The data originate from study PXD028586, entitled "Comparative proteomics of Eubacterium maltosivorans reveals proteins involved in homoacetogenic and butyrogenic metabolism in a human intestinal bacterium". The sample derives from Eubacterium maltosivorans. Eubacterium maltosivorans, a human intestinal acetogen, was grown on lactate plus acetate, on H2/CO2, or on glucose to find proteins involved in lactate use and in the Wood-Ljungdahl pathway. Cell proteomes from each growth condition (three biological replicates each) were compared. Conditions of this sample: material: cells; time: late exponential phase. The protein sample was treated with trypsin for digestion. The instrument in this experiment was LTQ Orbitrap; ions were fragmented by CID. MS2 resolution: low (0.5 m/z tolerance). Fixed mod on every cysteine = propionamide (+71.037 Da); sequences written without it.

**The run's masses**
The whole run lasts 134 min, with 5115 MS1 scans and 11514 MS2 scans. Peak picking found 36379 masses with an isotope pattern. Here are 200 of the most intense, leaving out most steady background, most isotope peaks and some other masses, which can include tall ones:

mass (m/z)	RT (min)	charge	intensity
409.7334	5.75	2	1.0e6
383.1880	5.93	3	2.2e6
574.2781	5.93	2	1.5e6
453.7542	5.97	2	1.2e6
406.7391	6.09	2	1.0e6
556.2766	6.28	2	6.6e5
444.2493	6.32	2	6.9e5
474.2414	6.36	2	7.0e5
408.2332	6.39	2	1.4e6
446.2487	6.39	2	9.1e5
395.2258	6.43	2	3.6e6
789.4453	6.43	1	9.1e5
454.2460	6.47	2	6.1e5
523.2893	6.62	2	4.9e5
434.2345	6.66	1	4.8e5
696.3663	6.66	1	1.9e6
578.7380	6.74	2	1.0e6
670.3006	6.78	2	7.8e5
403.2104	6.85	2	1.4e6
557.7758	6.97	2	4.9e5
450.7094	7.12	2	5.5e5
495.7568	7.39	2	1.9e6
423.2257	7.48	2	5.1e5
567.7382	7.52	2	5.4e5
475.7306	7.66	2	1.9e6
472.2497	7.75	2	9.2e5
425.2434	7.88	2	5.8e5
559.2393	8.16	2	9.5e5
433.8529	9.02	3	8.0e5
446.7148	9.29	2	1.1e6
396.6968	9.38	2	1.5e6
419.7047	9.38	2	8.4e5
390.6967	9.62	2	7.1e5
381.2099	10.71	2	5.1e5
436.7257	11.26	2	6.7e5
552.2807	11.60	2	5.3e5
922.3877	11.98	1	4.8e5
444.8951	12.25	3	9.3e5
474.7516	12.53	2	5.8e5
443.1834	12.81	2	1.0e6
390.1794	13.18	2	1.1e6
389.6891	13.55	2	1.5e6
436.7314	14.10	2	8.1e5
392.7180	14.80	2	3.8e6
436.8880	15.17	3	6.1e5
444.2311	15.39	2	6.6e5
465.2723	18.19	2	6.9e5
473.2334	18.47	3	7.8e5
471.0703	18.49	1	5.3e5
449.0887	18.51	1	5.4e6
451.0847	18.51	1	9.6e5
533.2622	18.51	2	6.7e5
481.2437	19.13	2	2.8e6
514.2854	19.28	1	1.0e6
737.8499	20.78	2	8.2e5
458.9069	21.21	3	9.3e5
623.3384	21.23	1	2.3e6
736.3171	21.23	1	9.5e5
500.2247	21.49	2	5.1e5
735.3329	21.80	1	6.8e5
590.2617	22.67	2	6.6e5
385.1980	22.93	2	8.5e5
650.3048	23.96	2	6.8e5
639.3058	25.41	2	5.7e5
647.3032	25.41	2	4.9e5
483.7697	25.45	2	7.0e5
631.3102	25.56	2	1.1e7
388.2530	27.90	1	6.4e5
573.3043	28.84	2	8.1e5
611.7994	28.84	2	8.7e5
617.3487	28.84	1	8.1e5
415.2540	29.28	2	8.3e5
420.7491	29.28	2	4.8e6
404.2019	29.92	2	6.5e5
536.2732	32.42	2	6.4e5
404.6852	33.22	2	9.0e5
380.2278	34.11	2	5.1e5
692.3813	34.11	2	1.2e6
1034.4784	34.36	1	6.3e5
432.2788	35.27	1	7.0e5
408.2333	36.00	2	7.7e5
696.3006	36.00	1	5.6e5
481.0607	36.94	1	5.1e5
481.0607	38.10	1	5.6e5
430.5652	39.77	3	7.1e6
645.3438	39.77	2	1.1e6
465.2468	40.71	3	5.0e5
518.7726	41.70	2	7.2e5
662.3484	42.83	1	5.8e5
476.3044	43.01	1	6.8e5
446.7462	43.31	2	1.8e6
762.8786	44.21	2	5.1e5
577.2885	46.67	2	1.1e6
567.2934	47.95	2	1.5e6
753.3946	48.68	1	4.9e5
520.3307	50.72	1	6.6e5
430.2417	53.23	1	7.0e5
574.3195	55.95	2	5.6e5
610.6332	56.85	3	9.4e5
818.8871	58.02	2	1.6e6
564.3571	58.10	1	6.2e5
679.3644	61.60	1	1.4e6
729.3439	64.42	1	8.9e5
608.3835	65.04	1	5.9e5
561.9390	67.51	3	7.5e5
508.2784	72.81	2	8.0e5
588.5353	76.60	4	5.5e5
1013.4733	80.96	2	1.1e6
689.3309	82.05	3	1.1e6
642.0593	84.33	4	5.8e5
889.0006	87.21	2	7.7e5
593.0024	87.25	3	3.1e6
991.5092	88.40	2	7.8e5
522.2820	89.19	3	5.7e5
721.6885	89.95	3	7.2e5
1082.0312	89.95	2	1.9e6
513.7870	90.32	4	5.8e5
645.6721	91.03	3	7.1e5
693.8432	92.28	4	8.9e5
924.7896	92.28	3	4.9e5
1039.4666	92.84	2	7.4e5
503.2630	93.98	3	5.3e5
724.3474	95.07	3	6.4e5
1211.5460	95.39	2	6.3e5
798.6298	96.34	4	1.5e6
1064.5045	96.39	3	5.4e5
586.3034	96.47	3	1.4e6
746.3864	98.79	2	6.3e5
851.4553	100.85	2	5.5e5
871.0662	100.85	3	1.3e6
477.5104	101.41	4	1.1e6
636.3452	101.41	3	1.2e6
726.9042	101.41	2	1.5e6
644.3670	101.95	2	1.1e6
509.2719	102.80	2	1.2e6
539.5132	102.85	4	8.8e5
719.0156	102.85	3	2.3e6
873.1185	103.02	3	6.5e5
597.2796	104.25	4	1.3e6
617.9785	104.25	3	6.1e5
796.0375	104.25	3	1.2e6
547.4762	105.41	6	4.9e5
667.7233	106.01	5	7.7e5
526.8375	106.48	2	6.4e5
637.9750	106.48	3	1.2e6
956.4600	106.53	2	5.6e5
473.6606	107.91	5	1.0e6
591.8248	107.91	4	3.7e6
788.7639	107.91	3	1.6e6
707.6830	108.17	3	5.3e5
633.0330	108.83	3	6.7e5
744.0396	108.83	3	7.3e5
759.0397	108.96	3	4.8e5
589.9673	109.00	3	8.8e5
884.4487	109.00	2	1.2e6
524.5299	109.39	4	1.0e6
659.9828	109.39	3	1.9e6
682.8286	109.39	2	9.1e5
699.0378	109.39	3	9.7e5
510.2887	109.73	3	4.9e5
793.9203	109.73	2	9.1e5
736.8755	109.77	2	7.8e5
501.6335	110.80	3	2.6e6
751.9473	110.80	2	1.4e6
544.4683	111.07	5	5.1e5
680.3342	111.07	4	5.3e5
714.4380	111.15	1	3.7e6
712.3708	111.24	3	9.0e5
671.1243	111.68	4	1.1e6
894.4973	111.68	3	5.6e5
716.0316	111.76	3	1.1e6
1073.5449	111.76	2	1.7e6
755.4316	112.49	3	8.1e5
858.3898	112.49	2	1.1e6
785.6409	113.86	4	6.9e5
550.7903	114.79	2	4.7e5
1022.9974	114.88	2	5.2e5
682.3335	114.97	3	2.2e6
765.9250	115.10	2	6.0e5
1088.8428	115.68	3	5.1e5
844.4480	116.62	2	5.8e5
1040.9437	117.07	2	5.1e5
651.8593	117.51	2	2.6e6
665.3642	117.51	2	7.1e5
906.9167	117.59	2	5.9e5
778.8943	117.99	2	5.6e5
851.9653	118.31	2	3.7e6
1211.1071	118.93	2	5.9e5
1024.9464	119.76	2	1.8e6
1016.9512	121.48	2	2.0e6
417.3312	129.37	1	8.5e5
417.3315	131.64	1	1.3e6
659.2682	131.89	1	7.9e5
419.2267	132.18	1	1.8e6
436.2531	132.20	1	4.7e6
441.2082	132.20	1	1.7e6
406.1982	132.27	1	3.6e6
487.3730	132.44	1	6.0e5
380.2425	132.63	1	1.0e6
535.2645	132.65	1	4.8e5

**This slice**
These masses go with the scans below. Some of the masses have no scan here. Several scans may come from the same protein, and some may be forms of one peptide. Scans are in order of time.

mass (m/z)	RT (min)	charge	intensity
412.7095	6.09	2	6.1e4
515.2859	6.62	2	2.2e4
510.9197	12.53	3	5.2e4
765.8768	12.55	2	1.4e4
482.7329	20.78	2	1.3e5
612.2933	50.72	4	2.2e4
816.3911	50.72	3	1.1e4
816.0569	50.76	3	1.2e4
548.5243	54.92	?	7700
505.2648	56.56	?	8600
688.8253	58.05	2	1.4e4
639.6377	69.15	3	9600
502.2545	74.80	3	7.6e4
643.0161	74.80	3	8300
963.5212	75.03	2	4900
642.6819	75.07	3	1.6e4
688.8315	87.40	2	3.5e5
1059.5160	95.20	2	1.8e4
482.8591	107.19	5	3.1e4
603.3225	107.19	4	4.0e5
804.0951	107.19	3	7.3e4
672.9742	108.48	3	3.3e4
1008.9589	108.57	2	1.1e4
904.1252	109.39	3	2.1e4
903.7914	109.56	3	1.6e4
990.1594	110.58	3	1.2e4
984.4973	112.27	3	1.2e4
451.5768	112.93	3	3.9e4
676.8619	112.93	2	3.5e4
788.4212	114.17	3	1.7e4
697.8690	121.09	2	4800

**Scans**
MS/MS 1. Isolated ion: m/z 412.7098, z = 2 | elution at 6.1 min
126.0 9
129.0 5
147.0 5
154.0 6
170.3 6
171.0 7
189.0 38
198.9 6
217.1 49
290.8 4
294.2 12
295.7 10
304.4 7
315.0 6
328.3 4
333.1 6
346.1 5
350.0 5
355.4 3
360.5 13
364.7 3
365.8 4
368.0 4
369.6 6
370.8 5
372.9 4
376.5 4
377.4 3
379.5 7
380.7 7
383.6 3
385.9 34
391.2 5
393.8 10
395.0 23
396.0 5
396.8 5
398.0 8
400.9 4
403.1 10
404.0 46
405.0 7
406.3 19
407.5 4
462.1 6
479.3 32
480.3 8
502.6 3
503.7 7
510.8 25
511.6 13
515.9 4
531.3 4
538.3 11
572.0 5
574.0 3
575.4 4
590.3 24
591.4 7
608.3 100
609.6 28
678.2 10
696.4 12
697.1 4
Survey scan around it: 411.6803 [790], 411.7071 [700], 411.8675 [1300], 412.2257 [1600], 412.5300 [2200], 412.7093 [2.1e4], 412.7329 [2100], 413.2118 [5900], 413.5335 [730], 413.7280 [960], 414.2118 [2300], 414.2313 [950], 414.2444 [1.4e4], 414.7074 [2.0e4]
Fragment ions:
147.0,y(1) +K
294.2,y(2) +F
479.3,y(4) +GK
608.3,y(5) +E
217.1,b(2) +SE
346.1,b(3) +E
403.1,b(4) +G
531.3,b(5) +K
678.2,b(6) +F
590.3,y(5)-H2O
295.7,y(5)-H2O++
189.0,a(2)
404.0,precursor-H2O++
480.3,y(4) isotope
Matches:
* SEEGKFK: confident
Protein: Protein translocase subunit SecA (secA, A0A4P9CCC2)

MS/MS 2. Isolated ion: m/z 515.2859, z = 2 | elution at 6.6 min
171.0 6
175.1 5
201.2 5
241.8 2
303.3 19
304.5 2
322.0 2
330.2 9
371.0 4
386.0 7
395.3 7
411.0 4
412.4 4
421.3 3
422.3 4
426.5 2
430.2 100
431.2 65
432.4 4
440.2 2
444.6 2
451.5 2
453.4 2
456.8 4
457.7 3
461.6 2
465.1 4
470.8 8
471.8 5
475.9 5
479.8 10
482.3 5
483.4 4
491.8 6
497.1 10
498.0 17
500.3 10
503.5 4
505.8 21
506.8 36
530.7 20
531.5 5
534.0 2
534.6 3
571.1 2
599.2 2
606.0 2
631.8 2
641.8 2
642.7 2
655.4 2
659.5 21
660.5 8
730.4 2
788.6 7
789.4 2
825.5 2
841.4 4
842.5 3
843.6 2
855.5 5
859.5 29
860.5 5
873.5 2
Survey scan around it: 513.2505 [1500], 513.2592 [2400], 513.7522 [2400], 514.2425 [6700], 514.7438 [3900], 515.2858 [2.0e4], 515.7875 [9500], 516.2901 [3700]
Fragment ions:
175.1,y(1) +R
303.3,y(2) +Q
530.7,y(4) +VK
659.5,y(5) +E
330.2,y(5)++
788.6,y(6) +E
859.5,y(7) +A
430.2,y(7)++
479.8,y(8)++ +V
500.3,b(5)
599.2,b(6) +V
855.5,b(8) +KQ
482.3,b(5)-H2O
531.5,y(4) isotope
660.5,y(5) isotope
860.5,y(7) isotope
Matches:
* AVAEEVKQR: confident
Protein: Protein translocase subunit SecA (secA, A0A4P9CCC2)

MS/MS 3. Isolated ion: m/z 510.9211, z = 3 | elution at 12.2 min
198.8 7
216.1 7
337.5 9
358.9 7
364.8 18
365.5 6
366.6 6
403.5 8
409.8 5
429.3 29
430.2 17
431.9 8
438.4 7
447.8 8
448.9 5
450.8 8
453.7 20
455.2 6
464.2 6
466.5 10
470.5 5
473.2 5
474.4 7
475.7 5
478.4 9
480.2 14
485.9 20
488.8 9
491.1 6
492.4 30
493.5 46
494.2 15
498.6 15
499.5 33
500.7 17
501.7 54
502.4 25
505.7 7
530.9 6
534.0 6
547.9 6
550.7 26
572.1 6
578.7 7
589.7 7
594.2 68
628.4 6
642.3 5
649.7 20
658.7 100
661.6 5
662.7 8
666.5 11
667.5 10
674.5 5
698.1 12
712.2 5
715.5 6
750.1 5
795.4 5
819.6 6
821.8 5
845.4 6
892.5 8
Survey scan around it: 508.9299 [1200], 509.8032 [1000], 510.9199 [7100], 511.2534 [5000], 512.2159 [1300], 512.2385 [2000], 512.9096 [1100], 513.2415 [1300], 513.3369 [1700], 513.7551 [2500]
Fragment ions:
364.8,y(7)++
429.3,y(8)++ +E
485.9,y(9)++ +I
550.7,y(10)++ +E
594.2,y(11)++ +S
658.7,y(12)++ +E
715.5,y(13)++ +N
216.1,b(2) +TN
674.5,b(6)
Matches:
* TNESEIEGRPTAAR: confident
Protein: Protein translocase subunit SecA (secA, A0A4P9CCC2)

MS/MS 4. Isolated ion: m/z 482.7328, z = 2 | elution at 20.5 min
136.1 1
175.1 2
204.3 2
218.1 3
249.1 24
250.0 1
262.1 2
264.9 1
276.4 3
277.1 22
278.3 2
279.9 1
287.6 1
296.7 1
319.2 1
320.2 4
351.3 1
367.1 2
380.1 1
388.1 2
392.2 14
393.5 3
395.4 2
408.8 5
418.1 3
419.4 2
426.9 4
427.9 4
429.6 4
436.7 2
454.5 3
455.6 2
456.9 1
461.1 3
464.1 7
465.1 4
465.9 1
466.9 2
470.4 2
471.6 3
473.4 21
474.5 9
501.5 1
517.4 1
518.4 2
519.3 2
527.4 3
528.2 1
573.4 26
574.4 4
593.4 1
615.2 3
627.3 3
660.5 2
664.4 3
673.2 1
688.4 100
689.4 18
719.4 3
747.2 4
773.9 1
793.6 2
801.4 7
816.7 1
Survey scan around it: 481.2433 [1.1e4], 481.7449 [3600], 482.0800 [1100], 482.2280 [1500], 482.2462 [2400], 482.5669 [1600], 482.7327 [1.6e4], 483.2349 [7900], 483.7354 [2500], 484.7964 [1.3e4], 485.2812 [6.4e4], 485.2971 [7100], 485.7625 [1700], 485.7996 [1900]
Fragment ions:
218.1,y(2) +AK
573.4,y(5) +PEE
688.4,y(6) +D
801.4,y(7) +L
277.1,b(2) +YL
392.2,b(3) +D
747.2,b(6) +PEE
249.1,a(2)
574.4,y(5) isotope
689.4,y(6) isotope
Matches:
* YLDPEEAK: probable
Protein: Ubiquinone biosynthesis protein COQ7 (CPZ25_005455, A0A4V1GLS4)

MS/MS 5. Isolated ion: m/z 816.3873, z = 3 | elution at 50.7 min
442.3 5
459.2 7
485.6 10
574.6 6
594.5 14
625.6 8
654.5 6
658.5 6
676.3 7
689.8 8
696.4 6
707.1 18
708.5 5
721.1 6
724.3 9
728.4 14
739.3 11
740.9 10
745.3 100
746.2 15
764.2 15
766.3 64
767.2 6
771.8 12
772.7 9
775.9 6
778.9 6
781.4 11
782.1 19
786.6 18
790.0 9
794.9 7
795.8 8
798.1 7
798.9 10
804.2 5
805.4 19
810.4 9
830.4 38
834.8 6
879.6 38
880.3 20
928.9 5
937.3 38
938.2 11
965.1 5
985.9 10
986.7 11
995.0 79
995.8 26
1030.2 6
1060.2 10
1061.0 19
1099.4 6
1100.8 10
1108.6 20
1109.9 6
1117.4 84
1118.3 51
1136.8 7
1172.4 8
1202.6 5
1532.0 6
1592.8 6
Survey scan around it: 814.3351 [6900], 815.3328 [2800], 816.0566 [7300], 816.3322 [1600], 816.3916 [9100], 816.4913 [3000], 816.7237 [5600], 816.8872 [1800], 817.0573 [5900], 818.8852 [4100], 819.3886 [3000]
Fragment ions:
728.4,y(7)
1099.4,y(10) +EIE
658.5,y(12)++ +ES
766.3,y(14)++ +TN(deam)
830.4,y(15)++ +K
937.3,y(17)++ +DV
625.6,y(17)+++
995.0,y(18)++ +D
1117.4,y(20)++ +NM
745.3,y(20)+++
459.2,b(4)
739.3,b(13)++
795.8,b(14)++ +I
654.5,y(6)-NH3
1108.6,y(20)-H2O++
810.4,precursor-H2O+++
Matches:
* NVNMDDVKTN(deam)ESEIEGRPTAAR: likely
Protein: Protein translocase subunit SecA (secA, A0A4P9CCC2), if the peptide is right

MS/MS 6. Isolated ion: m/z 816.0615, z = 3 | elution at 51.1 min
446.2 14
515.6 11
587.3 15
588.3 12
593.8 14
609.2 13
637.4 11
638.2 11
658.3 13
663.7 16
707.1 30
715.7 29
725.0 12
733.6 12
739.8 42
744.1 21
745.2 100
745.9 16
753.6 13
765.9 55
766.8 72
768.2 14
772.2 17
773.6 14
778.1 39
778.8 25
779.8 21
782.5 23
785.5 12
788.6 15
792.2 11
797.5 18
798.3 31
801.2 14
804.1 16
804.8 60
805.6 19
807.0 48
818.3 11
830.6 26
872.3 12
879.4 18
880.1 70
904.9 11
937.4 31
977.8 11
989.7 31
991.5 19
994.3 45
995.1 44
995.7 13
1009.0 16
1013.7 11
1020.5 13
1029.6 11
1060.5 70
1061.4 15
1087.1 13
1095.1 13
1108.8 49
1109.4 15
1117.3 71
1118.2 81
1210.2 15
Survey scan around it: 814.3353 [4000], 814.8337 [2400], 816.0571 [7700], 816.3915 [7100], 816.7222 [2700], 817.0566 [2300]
Against scan 3, the neutral mass is about 915.42 Da heavier. Shared peaks include that scan's y(11)++, y(12)++ and y(13)++.
Fragment ions:
593.8,y(11)++
658.3,y(12)++ +E
715.7,y(13)++ +N
765.9,y(14)++ +T
937.4,y(17)++ +DVK
994.3,y(18)++ +D
1060.5,y(19)++ +M
707.1,y(19)+++
1117.3,y(20)++ +N
745.2,y(20)+++
778.1,y(21)+++ +V
879.4,y(16)++ or b(16)-H2O++
Matches:
* NVNMDDVKTNESEIEGRPTAAR: confident
Protein: Protein translocase subunit SecA (secA, A0A4P9CCC2)

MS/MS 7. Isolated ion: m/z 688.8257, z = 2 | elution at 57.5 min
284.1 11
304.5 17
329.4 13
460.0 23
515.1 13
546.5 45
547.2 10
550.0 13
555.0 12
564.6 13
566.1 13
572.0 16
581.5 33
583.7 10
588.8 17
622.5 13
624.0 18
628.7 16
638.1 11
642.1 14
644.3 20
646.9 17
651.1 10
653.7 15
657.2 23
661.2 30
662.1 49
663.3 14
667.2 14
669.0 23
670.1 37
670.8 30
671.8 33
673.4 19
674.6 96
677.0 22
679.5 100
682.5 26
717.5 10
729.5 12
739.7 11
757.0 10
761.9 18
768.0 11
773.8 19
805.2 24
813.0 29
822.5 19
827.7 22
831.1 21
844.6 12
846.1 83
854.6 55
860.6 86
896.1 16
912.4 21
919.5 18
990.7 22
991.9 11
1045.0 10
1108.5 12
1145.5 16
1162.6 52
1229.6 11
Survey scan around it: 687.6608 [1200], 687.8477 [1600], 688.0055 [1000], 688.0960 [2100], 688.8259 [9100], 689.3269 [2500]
Fragment ions:
304.5,y(2) +ER
546.5,y(4) +EL
674.6,y(5) +Q
919.5,y(7) +NM
990.7,y(8) +A
1162.6,y(10) +GD
679.5,precursor-H2O++
991.9,y(8) isotope
Matches:
* TLGDANMQELER: confident
Protein: Protein translocase subunit SecA (secA, A0A4P9CCC2)

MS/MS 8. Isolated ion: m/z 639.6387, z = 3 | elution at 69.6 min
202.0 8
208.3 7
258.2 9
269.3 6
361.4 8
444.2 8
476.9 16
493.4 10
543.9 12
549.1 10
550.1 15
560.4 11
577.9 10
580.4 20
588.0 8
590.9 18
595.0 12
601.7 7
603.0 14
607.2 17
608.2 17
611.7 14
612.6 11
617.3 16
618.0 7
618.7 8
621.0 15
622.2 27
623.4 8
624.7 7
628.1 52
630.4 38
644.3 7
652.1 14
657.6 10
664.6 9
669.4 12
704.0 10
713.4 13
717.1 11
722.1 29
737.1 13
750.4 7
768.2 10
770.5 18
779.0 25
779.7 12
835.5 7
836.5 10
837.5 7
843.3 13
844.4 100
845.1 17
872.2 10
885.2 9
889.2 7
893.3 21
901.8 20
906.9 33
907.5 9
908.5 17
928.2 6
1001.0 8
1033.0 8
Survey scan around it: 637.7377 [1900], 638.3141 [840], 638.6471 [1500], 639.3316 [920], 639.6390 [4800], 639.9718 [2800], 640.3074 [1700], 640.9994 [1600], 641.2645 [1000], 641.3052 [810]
Fragment ions:
476.9,y(8)++
664.6,y(11)++ +LVY
722.1,y(12)++ +D
779.0,y(13)++ +N
844.4,y(14)++ +M
901.8,y(15)++ +D
601.7,y(15)+++
590.9,b(10)++
835.5,y(14)-H2O++
202.0,a(2)
Matches:
* NDMNDLVYKSEEGKFK: confident
Protein: Protein translocase subunit SecA (secA, A0A4P9CCC2)

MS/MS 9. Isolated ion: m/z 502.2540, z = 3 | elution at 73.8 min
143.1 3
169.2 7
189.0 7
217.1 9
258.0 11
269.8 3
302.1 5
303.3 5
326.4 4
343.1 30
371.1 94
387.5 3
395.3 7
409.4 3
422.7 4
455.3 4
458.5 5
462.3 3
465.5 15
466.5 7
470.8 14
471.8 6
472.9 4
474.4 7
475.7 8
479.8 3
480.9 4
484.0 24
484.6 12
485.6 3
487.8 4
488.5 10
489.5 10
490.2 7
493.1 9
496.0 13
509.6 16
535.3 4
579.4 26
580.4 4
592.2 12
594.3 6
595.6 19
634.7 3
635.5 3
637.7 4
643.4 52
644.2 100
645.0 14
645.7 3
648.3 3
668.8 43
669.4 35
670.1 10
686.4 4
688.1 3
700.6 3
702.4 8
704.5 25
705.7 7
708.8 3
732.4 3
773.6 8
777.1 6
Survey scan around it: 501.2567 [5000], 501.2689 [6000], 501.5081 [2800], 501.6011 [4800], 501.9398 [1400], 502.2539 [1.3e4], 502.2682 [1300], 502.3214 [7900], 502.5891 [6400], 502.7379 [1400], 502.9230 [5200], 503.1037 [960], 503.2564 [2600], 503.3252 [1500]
Fragment ions:
303.3,y(2) +RK
702.4,y(6)
773.6,y(7) +A
387.5,y(7)++
509.6,y(9)++ +PF
595.6,y(11)++ +GD
668.8,y(12)++ +F
704.5,y(13)++ +A
169.2,b(2) +PA
732.4,b(7)
Matches:
* PAFGDPFAGNVERK: confident
Protein: Ubiquinone biosynthesis protein COQ7 (CPZ25_005455, A0A4V1GLS4)

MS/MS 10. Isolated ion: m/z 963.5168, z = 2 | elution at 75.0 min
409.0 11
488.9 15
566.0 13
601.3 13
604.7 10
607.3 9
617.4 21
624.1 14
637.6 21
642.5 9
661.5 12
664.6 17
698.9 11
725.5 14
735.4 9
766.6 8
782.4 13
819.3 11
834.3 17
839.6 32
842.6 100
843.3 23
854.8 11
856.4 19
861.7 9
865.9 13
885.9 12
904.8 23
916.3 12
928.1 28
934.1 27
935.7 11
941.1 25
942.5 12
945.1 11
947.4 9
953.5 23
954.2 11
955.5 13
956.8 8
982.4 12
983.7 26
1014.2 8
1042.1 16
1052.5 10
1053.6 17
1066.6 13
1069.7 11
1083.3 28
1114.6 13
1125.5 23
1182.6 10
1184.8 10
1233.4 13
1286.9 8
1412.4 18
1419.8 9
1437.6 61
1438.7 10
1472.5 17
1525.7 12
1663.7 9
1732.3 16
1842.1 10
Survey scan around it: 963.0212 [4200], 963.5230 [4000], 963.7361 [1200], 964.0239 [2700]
Fragment ions:
617.4,y(5)
842.6,y(7) +PK
955.5,y(8) +L
1182.6,y(10) +LN
856.4,b(9)
1437.6,b(14)
1663.7,b(16) +PE
1052.5,y(9)-NH3
624.1,b(7)-H2O
725.5,b(8)-H2O
953.5,b(10)-NH3
1066.6,b(11)-NH3
1419.8,b(14)-H2O
642.5,y(11)++ or b(7)
1438.7,b(14) isotope
Matches:
* TLVAEGATLNLPKEPESR picked at isotope +1: probable
Protein: Protein translocase subunit SecA (secA, A0A4P9CCC2)

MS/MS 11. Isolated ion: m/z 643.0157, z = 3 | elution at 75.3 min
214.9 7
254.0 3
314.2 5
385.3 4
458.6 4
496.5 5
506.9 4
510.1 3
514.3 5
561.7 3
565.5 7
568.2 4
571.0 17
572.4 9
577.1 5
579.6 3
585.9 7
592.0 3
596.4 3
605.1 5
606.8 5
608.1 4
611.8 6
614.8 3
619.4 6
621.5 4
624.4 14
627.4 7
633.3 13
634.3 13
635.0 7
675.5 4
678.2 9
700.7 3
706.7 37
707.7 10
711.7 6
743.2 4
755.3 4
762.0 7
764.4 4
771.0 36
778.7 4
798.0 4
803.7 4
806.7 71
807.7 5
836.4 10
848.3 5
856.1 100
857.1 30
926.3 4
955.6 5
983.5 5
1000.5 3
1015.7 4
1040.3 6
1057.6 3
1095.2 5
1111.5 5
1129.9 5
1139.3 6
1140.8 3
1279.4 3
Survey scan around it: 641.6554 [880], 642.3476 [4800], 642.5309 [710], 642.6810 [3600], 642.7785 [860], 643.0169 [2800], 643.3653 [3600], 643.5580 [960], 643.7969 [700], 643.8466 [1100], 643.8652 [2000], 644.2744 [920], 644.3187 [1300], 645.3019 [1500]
Fragment ions:
678.2,y(12)++
706.7,y(13)++ +G
771.0,y(14)++ +E
806.7,y(15)++ +A
214.9,b(2) +TL
314.2,b(3) +V
571.0,b(6) +AEG
743.2,b(8) +AT
633.3,y(11)-H2O++
856.1,b(9) or y(16)++
Matches:
* TLVAEGATLNLPKEPESR picked at isotope +2: probable
Protein: Protein translocase subunit SecA (secA, A0A4P9CCC2)

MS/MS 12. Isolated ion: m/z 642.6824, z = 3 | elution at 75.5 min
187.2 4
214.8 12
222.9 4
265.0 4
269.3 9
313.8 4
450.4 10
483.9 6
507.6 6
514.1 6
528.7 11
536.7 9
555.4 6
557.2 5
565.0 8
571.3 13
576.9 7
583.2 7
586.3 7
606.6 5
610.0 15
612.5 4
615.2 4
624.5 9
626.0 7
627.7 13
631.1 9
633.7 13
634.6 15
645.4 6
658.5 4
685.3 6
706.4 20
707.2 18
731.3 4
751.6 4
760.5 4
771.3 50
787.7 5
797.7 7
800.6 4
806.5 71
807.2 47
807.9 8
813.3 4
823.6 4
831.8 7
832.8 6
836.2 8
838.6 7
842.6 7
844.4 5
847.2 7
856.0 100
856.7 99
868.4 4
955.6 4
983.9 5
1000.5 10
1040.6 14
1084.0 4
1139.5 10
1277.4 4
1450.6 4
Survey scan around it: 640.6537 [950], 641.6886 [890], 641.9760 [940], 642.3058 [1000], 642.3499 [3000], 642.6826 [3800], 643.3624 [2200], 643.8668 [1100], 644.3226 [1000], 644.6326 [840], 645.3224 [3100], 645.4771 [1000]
Fragment ions:
706.4,y(13)++
771.3,y(14)++ +E
806.5,y(15)++ +A
856.0,y(16)++ +V
214.8,b(2) +TL
514.1,b(5) +VAE
571.3,b(6) +G
633.7,y(11)-NH3++ or y(11)-H2O++
Matches:
* TLVAEGATLNLPKEPESR picked at isotope +1: confident
Protein: Protein translocase subunit SecA (secA, A0A4P9CCC2)

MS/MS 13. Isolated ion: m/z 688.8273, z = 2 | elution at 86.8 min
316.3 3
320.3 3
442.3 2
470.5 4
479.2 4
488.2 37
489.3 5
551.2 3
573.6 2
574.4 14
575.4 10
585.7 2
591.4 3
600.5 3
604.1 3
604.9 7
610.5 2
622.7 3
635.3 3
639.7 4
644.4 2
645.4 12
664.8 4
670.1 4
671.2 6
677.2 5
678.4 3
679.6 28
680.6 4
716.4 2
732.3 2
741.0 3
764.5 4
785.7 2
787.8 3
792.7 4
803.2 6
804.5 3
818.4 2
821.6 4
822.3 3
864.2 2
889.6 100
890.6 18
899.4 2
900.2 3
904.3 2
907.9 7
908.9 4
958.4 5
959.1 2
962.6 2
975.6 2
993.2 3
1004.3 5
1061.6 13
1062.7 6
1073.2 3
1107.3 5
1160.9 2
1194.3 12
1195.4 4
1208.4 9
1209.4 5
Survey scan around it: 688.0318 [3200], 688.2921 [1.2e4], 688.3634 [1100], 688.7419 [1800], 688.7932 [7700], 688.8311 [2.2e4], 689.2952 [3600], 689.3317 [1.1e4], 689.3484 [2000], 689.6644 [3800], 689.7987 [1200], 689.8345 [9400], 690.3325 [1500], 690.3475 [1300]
Against scan 9, this peptide measures about 128.10 Da lighter. Shared peaks include that scan's b(7). Shifted by that mass: scan 9's y(6) to 574.4 (y(5) here), y(7) to 645.4 (y(6) here).
Fragment ions:
574.4,y(5)
645.4,y(6) +A
889.6,y(8) +PF
1061.6,y(10) +GD
1208.4,y(11) +F
316.3,b(3) +PAF
488.2,b(5) +GD
732.3,b(7) +PF
679.6,precursor-H2O++
489.3,b(5) isotope
890.6,y(8) isotope
1062.7,y(10) isotope
1209.4,y(11) isotope
Matches:
* PAFGDPFAGNVER: confident
Protein: Ubiquinone biosynthesis protein COQ7 (CPZ25_005455, A0A4V1GLS4)

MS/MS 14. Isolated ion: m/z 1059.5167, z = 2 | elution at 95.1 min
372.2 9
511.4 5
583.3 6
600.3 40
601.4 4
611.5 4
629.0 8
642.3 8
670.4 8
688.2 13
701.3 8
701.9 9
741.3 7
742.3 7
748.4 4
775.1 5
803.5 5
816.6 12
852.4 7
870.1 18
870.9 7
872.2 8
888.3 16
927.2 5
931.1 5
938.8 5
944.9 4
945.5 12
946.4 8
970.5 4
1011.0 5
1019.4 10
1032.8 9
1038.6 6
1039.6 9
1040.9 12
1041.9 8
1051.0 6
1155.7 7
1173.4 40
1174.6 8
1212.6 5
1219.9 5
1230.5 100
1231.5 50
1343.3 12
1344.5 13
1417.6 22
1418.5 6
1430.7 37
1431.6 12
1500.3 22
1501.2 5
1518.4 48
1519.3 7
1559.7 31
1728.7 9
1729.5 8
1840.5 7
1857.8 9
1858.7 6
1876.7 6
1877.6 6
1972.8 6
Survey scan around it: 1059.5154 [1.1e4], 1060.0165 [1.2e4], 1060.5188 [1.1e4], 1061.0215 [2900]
Fragment ions:
600.3,y(5)
701.3,y(6) +T
816.6,y(7) +D
1173.4,y(10) +LDE
1230.5,y(11) +G
1430.7,y(13) +SI
1559.7,y(14) +E
1876.7,y(17) +SMV
938.8,y(17)++
688.2,b(6)
775.1,b(7) +S
888.3,b(8) +I
1417.6,b(13)
1518.4,b(14) +T
1728.7,b(16) +PI
1857.8,b(17) +E
372.2,y(3)-H2O
583.3,y(5)-NH3
1212.6,y(11)-H2O
670.4,b(6)-H2O
870.1,b(8)-H2O
945.5,y(8) or b(9)
601.4,y(5) isotope
1174.6,y(10) isotope
1231.5,y(11) isotope
1418.5,b(13) isotope
1431.6,y(13) isotope
1519.3,b(14) isotope
1729.5,b(16) isotope
1877.6,y(17) isotope
Matches:
* IQSMVESIGLDEDTPIENK: confident
Protein: Protein translocase subunit SecA (secA, A0A4P9CCC2)

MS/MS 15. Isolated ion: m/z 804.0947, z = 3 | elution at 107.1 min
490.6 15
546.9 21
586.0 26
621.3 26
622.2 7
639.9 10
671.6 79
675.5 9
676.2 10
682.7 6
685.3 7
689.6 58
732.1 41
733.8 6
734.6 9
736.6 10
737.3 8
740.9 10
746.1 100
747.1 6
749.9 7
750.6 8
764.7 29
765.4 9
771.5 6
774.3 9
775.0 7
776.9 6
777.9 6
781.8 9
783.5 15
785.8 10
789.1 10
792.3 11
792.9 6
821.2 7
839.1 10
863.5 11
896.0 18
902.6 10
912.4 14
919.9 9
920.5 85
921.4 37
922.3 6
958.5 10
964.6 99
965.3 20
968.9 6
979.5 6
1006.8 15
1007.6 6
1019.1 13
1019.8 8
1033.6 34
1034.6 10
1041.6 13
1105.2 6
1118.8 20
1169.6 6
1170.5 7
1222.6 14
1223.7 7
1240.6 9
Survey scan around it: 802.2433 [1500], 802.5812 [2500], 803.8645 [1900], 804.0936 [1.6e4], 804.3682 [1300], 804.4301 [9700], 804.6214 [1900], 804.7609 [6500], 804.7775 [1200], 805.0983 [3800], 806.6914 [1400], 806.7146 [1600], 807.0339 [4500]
Fragment ions:
863.5,y(7)
920.5,y(8) +G
1033.6,y(9) +I
586.0,y(10)++ +H
685.3,y(12)++ +KA
749.9,y(13)++ +E
1006.8,y(17)++
671.6,y(17)+++
783.5,b(7)
912.4,b(8) +E
1041.6,b(9) +E
1169.6,b(10) +K
1240.6,b(11) +A
689.6,b(12)++ +H
746.1,b(13)++ +I
774.3,b(14)++ +G
839.1,b(15)++ +E
1118.8,b(20)++
1222.6,b(11)-H2O
621.3,y(5) or y(11)++
765.4,b(7)-H2O or b(14)-H2O++
921.4,y(8) isotope
1034.6,y(9) isotope
1223.7,b(11)-H2O isotope
Matches:
* VLADIRDEEKAHIGELTTLMR: confident
Protein: Ubiquinone biosynthesis protein COQ7 (CPZ25_005455, A0A4V1GLS4)

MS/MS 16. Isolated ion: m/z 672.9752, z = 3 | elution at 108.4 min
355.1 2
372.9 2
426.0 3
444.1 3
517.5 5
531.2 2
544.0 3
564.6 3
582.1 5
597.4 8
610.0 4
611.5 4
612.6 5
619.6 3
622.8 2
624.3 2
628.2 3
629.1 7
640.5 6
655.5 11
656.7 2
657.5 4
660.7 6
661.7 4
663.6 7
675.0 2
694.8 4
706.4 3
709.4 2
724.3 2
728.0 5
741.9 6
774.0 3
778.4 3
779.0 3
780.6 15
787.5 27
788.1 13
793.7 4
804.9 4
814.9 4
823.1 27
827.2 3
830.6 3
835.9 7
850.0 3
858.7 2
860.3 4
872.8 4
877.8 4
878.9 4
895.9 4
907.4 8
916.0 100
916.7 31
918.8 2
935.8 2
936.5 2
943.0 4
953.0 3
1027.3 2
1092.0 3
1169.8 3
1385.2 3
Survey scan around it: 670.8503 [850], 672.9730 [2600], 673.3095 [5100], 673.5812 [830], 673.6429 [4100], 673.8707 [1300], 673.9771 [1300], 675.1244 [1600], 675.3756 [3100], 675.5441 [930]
Fragment ions:
787.5,y(12)++
823.1,y(13)++ +A
916.0,y(15)++ +DA
444.1,b(5)
628.2,b(11)++
907.4,y(15)-NH3++ or y(15)-H2O++
Matches:
* SVDAAWMEHIDNMEQLK: confident
Protein: Protein translocase subunit SecA (secA, A0A4P9CCC2)

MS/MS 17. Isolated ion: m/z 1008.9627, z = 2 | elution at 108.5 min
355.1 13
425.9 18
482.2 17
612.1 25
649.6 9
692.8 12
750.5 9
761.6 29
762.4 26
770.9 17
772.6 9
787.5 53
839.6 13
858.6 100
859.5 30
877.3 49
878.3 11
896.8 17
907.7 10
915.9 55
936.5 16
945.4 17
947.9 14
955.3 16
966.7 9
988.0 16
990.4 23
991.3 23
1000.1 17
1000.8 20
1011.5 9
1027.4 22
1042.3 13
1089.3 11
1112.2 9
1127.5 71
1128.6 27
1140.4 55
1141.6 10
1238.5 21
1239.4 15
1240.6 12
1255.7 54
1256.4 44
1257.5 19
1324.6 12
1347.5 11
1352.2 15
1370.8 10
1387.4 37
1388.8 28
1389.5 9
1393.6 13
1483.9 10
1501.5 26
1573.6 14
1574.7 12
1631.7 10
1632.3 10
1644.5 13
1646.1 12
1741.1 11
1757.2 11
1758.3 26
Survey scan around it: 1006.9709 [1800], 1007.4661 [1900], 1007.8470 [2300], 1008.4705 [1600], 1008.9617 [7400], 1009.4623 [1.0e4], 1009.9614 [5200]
Fragment ions:
877.3,y(7)
990.4,y(8) +I
1127.5,y(9) +H
1256.4,y(10) +E
1387.4,y(11) +M
1573.6,y(12) +W
787.5,y(12)++
1644.5,y(13) +A
858.6,y(14)++ +A
915.9,y(15)++ +D
1027.4,b(9)
1140.4,b(10) +I
1255.7,b(11) +D
355.1,b(4)-H2O
425.9,b(5)-H2O
612.1,b(6)-H2O
1000.1,precursor-H2O++
878.3,y(7) isotope
1128.6,y(9) isotope
1257.5,y(10) isotope
1574.7,y(12) isotope
Matches:
* SVDAAWMEHIDNMEQLK: confident
Protein: Protein translocase subunit SecA (secA, A0A4P9CCC2)

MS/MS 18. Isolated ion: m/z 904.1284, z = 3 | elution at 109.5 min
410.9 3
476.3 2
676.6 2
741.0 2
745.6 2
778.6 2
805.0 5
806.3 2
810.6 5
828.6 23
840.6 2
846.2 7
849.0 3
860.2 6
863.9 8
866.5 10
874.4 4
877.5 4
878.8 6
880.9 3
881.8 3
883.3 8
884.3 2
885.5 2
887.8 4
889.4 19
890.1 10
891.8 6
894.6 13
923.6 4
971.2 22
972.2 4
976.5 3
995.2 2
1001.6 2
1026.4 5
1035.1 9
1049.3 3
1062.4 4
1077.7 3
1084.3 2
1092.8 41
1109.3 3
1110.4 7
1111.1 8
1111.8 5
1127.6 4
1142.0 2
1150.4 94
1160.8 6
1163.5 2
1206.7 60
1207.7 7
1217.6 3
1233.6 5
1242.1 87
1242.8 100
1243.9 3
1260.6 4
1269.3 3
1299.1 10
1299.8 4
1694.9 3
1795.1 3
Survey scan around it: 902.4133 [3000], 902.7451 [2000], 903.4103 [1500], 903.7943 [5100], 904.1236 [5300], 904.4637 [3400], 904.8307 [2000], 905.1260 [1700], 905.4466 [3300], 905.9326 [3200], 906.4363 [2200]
Fragment ions:
810.6,y(14)++
846.2,y(15)++ +A
889.4,y(16)++ +S
971.2,y(17)++ +Y
1035.1,y(18)++ +Q
1092.8,y(19)++ +D
1150.4,y(20)++ +D
1206.7,y(21)++ +L
1242.1,y(22)++ +A
828.6,y(22)+++
1299.1,y(23)++ +L
866.5,y(23)+++
1001.6,b(9)-H2O
Matches:
* ILALDDQYSAMSDEELKNQTALLK picked at isotope +1: probable
Protein: Protein translocase subunit SecA (secA, A0A4P9CCC2)

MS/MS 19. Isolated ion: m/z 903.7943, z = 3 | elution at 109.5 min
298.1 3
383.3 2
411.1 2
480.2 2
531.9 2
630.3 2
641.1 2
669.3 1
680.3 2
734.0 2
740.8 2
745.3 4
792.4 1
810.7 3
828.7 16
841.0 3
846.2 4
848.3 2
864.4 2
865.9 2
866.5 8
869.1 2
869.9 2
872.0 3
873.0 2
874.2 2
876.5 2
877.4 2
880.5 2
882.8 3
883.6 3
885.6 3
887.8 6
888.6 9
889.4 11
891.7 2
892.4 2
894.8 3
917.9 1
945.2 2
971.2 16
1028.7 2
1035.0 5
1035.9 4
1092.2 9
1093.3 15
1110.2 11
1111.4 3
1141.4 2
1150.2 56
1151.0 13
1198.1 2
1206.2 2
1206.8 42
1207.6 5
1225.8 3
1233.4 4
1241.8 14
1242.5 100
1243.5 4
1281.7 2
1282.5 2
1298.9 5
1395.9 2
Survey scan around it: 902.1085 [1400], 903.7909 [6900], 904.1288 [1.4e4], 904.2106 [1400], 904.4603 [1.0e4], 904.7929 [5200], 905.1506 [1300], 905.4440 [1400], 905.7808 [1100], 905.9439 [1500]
Fragment ions:
810.7,y(14)++
846.2,y(15)++ +A
889.4,y(16)++ +S
971.2,y(17)++ +Y
1035.0,y(18)++ +Q
1092.2,y(19)++ +D
1150.2,y(20)++ +D
1206.8,y(21)++ +L
1242.5,y(22)++ +A
828.7,y(22)+++
1298.9,y(23)++ +L
298.1,b(3) +ILA
1225.8,b(22)++
880.5,y(16)-H2O++
Matches:
* ILALDDQYSAMSDEELKNQTALLK: confident
Protein: Protein translocase subunit SecA (secA, A0A4P9CCC2)

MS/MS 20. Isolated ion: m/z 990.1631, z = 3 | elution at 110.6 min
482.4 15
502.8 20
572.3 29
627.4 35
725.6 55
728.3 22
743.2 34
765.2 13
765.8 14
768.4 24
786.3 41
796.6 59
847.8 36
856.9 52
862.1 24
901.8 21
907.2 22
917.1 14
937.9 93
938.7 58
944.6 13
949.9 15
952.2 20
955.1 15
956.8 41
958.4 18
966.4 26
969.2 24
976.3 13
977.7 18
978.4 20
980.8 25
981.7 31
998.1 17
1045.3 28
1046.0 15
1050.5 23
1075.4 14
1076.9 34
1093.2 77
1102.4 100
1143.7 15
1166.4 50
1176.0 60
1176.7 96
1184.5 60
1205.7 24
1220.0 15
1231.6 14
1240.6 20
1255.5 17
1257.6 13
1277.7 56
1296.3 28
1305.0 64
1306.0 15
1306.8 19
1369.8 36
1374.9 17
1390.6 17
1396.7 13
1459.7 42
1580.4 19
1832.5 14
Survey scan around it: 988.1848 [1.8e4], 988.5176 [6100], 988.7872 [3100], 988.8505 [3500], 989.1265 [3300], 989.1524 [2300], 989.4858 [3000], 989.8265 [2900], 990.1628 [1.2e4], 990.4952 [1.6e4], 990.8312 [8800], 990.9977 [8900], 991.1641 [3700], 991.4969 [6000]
Fragment ions:
958.4,y(8)
856.9,y(15)++
1102.4,y(19)++
1176.0,y(20)++ +F
1240.6,y(21)++ +E
1305.0,y(22)++ +E
1369.8,y(23)++ +E
956.8,y(24)+++ +E
765.2,b(6)
949.9,b(16)++
1296.3,y(22)-H2O++
1075.4,b(9)-H2O
743.2,y(13)++ or b(12)++
Matches:
* TEEEEFNTIYN(deam)LNVVTIPTNKPM(ox)VR: unlikely
* TEEEEFNTIYNLN(deam)VVTIPTNKPM(ox)VR: unlikely
* TEEEEFNTIYNLNVVTIPTN(deam)KPM(ox)VR: unlikely
* TEEEEFN(deam)TIYNLNVVTIPTNKPM(ox)VR: unlikely
Protein: Protein translocase subunit SecA (secA, A0A4P9CCC2)

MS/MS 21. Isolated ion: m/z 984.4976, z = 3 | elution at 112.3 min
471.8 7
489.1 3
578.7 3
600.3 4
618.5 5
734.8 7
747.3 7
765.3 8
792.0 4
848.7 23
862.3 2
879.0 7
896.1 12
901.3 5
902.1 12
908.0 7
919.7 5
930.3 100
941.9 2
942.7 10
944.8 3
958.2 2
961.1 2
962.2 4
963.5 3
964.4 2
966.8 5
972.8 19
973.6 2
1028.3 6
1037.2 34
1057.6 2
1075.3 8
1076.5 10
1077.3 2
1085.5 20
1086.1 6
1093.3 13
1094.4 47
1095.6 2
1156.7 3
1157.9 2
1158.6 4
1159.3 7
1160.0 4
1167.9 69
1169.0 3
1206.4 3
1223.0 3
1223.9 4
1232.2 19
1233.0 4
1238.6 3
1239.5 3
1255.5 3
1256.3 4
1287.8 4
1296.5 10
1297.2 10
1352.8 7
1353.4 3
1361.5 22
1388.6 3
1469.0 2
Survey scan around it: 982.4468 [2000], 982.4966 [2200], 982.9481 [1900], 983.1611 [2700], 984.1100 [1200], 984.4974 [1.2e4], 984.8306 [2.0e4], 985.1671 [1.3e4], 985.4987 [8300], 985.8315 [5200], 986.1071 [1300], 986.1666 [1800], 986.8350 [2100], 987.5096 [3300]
Fragment ions:
942.7,y(8)
1156.7,y(10) +TI
1469.0,y(13) +NVV
734.8,y(13)++
930.3,y(16)++ +YNL
1037.2,y(18)++ +TI
1094.4,y(19)++ +N
1167.9,y(20)++ +F
1232.2,y(21)++ +E
1296.5,y(22)++ +E
1361.5,y(23)++ +E
489.1,b(4)
765.3,b(6) +EF
1093.3,b(9) +NTI
747.3,b(6)-H2O
862.3,b(7)-NH3
1075.3,b(9)-H2O
1076.5,b(9)-NH3
1239.5,b(10)-NH3
848.7,y(15)++ or b(14)++
902.1,y(23)-H2O+++ or y(23)-NH3+++
1085.5,y(19)-NH3++ or y(19)-H2O++
Matches:
* TEEEEFNTIYNLNVVTIPTNKPMVR: confident
Protein: Protein translocase subunit SecA (secA, A0A4P9CCC2)

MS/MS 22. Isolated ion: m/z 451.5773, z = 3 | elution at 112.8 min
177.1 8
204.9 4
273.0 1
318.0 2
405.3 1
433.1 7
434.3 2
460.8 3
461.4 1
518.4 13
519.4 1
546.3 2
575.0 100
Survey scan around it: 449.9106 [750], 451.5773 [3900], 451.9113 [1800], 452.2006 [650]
Fragment ions:
460.8,y(8)++
518.4,y(9)++ +D
575.0,y(10)++ +L
204.9,b(2) +GF
318.0,b(3) +L
177.1,a(2)
Matches:
* GFLDGIFDVNKK: probable
Protein: Protein translocase subunit SecA (secA, A0A4P9CCC2)

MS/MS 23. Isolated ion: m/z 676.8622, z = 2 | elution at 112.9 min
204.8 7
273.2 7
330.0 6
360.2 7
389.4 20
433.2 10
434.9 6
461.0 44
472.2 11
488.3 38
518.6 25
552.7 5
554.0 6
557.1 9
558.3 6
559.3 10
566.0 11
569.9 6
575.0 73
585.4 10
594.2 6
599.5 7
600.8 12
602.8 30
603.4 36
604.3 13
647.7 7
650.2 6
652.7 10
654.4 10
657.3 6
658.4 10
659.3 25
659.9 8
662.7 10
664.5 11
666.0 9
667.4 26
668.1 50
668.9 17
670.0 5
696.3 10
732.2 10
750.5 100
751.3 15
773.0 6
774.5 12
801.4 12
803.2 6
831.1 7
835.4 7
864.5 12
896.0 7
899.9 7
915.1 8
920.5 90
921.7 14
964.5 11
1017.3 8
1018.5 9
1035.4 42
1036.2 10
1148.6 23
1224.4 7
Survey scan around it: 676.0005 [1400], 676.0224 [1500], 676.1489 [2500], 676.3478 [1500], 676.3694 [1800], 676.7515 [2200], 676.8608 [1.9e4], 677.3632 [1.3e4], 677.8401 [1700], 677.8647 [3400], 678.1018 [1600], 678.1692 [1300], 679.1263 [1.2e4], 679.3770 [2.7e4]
The same neutral mass as scan 22, in a different charge state and at about the same time. Shared peaks include scan 22's y(8)++, y(9)++ and y(10)++.
Fragment ions:
389.4,y(3) +NKK
488.3,y(4) +V
750.5,y(6) +FD
920.5,y(8) +GI
461.0,y(8)++
1035.4,y(9) +D
518.6,y(9)++
1148.6,y(10) +L
575.0,y(10)++
433.2,b(4)
964.5,b(9)
1018.5,y(9)-NH3
566.0,y(10)-H2O++
472.2,b(5)-H2O
585.4,b(6)-H2O or y(5)-H2O
603.4,y(5) or b(6)
668.1,precursor-H2O++
751.3,y(6) isotope
921.7,y(8) isotope
1036.2,y(9) isotope
Matches:
* GFLDGIFDVNKK: confident
Protein: Protein translocase subunit SecA (secA, A0A4P9CCC2)

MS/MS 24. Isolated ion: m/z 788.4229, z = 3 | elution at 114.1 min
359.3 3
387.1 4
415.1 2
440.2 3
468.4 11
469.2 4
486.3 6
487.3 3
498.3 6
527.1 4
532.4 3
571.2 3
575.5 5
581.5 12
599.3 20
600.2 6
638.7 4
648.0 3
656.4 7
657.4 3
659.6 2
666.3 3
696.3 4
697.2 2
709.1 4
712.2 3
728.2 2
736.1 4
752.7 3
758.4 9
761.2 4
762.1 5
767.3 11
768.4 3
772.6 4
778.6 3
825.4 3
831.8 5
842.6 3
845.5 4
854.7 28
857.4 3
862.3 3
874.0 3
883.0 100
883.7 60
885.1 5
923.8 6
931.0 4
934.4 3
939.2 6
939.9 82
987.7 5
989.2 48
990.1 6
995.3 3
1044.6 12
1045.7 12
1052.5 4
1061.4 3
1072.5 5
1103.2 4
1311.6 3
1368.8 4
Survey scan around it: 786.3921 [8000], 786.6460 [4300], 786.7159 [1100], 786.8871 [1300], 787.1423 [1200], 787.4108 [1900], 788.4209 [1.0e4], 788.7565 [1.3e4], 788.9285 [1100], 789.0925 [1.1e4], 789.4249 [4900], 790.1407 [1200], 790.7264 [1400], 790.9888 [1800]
Fragment ions:
825.4,y(7)
854.7,y(16)++
883.0,y(17)++ +G
939.9,y(18)++ +L
989.2,y(19)++ +V
1045.7,y(20)++ +I
1103.2,y(21)++ +D
486.3,b(5)
599.3,b(6) +L
842.6,b(9) +GEG
1311.6,b(13)
1368.8,b(14) +G
468.4,b(5)-H2O
581.5,b(6)-H2O
767.3,b(8)-H2O
469.2,b(5)-H2O isotope
487.3,b(5) isotope
600.2,b(6) isotope
768.4,b(8)-H2O isotope
Matches:
* GTDIVLGEGVQELGGLHIIGTER: confident
Protein: Protein translocase subunit SecA (secA, A0A4P9CCC2)

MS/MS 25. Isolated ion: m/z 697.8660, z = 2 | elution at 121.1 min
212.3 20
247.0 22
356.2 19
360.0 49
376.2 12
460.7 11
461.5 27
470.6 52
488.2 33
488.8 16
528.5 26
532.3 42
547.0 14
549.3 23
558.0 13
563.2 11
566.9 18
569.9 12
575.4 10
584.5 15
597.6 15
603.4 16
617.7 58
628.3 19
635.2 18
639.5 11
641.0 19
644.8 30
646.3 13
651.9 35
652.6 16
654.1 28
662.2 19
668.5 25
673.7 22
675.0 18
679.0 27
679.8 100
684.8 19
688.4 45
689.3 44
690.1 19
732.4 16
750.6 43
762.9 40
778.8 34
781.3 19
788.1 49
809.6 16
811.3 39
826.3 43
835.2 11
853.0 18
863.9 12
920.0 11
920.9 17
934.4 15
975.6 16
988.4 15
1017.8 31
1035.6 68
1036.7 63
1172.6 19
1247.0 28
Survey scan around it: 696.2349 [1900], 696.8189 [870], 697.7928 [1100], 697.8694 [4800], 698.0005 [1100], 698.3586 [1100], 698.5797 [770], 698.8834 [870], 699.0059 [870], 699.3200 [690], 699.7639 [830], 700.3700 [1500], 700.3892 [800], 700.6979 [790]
Relative to scan 23, this peptide measures about 42.01 Da heavier. The peaks in common include that scan's y(4), y(6) and y(9).
Fragment ions:
488.2,y(4)
603.4,y(5) +D
750.6,y(6) +F
1035.6,y(9) +DGI
247.0,b(2) +(ac)-GF
360.0,b(3) +L
532.3,b(5) +DG
732.4,y(6)-H2O
988.4,b(9)-H2O
688.4,precursor-H2O++
Matches:
* (ac)-GFLDGIFDVNKK: confident
Protein: Protein translocase subunit SecA (secA, A0A4P9CCC2)

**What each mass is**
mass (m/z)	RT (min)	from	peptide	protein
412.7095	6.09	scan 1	SEEGKFK	secA
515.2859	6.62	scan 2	AVAEEVKQR	secA
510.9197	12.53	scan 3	TNESEIEGRPTAAR	secA
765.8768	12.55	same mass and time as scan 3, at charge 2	TNESEIEGRPTAAR	secA
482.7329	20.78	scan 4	YLDPEEAK	Ubiquinone biosynthesis protein COQ7 (A0A4V1GLS4)
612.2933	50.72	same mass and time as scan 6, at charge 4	NVNMDDVKTNESEIEGRPTAAR	secA
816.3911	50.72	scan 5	NVNMDDVKTN(deam)ESEIEGRPTAAR (uncertain)	secA, if the peptide is right
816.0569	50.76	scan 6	NVNMDDVKTNESEIEGRPTAAR	secA
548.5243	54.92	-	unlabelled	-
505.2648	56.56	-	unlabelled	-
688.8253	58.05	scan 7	TLGDANMQELER	secA
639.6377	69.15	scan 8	NDMNDLVYKSEEGKFK	secA
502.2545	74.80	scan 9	PAFGDPFAGNVERK	Ubiquinone biosynthesis protein COQ7 (A0A4V1GLS4)
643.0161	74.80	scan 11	TLVAEGATLNLPKEPESR picked at isotope +2	secA
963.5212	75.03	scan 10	TLVAEGATLNLPKEPESR picked at isotope +1	secA
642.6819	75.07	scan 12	TLVAEGATLNLPKEPESR picked at isotope +1	secA
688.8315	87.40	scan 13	PAFGDPFAGNVER	Ubiquinone biosynthesis protein COQ7 (A0A4V1GLS4)
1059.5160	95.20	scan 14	IQSMVESIGLDEDTPIENK	secA
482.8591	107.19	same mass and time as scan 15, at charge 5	VLADIRDEEKAHIGELTTLMR	Ubiquinone biosynthesis protein COQ7 (A0A4V1GLS4)
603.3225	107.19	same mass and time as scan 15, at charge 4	VLADIRDEEKAHIGELTTLMR	Ubiquinone biosynthesis protein COQ7 (A0A4V1GLS4)
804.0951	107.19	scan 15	VLADIRDEEKAHIGELTTLMR	Ubiquinone biosynthesis protein COQ7 (A0A4V1GLS4)
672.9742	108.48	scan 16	SVDAAWMEHIDNMEQLK	secA
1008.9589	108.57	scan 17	SVDAAWMEHIDNMEQLK	secA
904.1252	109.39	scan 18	ILALDDQYSAMSDEELKNQTALLK picked at isotope +1	secA
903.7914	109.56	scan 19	ILALDDQYSAMSDEELKNQTALLK	secA
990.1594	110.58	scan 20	TEEEEFNTIYN(deam)LNVVTIPTNKPM(ox)VR (uncertain)	secA
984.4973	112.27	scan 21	TEEEEFNTIYNLNVVTIPTNKPMVR	secA
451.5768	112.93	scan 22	GFLDGIFDVNKK	secA
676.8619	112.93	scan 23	GFLDGIFDVNKK	secA
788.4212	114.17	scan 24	GTDIVLGEGVQELGGLHIIGTER	secA
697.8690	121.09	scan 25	(ac)-GFLDGIFDVNKK	secA

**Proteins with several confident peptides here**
- Scans 1, 2, 3, 6, 7, 8, 10, 11, 12, 14, 16, 17, 18, 19, 20, 21, 22, 23, 24 and 25: 13 peptides of Protein translocase subunit SecA (secA, A0A4P9CCC2). These scans cover residues 2-13, 25-48, 391-440, 505-527, 569-587, 679-696, 717-728, 734-750 and 804-825 of its 851 residues. Scan 5 may belong here too.
- Scans 4, 9, 13 and 15: 4 peptides of Ubiquinone biosynthesis protein COQ7 (CPZ25_005455, A0A4V1GLS4). These scans cover residues 2-15 and 54-82 of its 120 residues.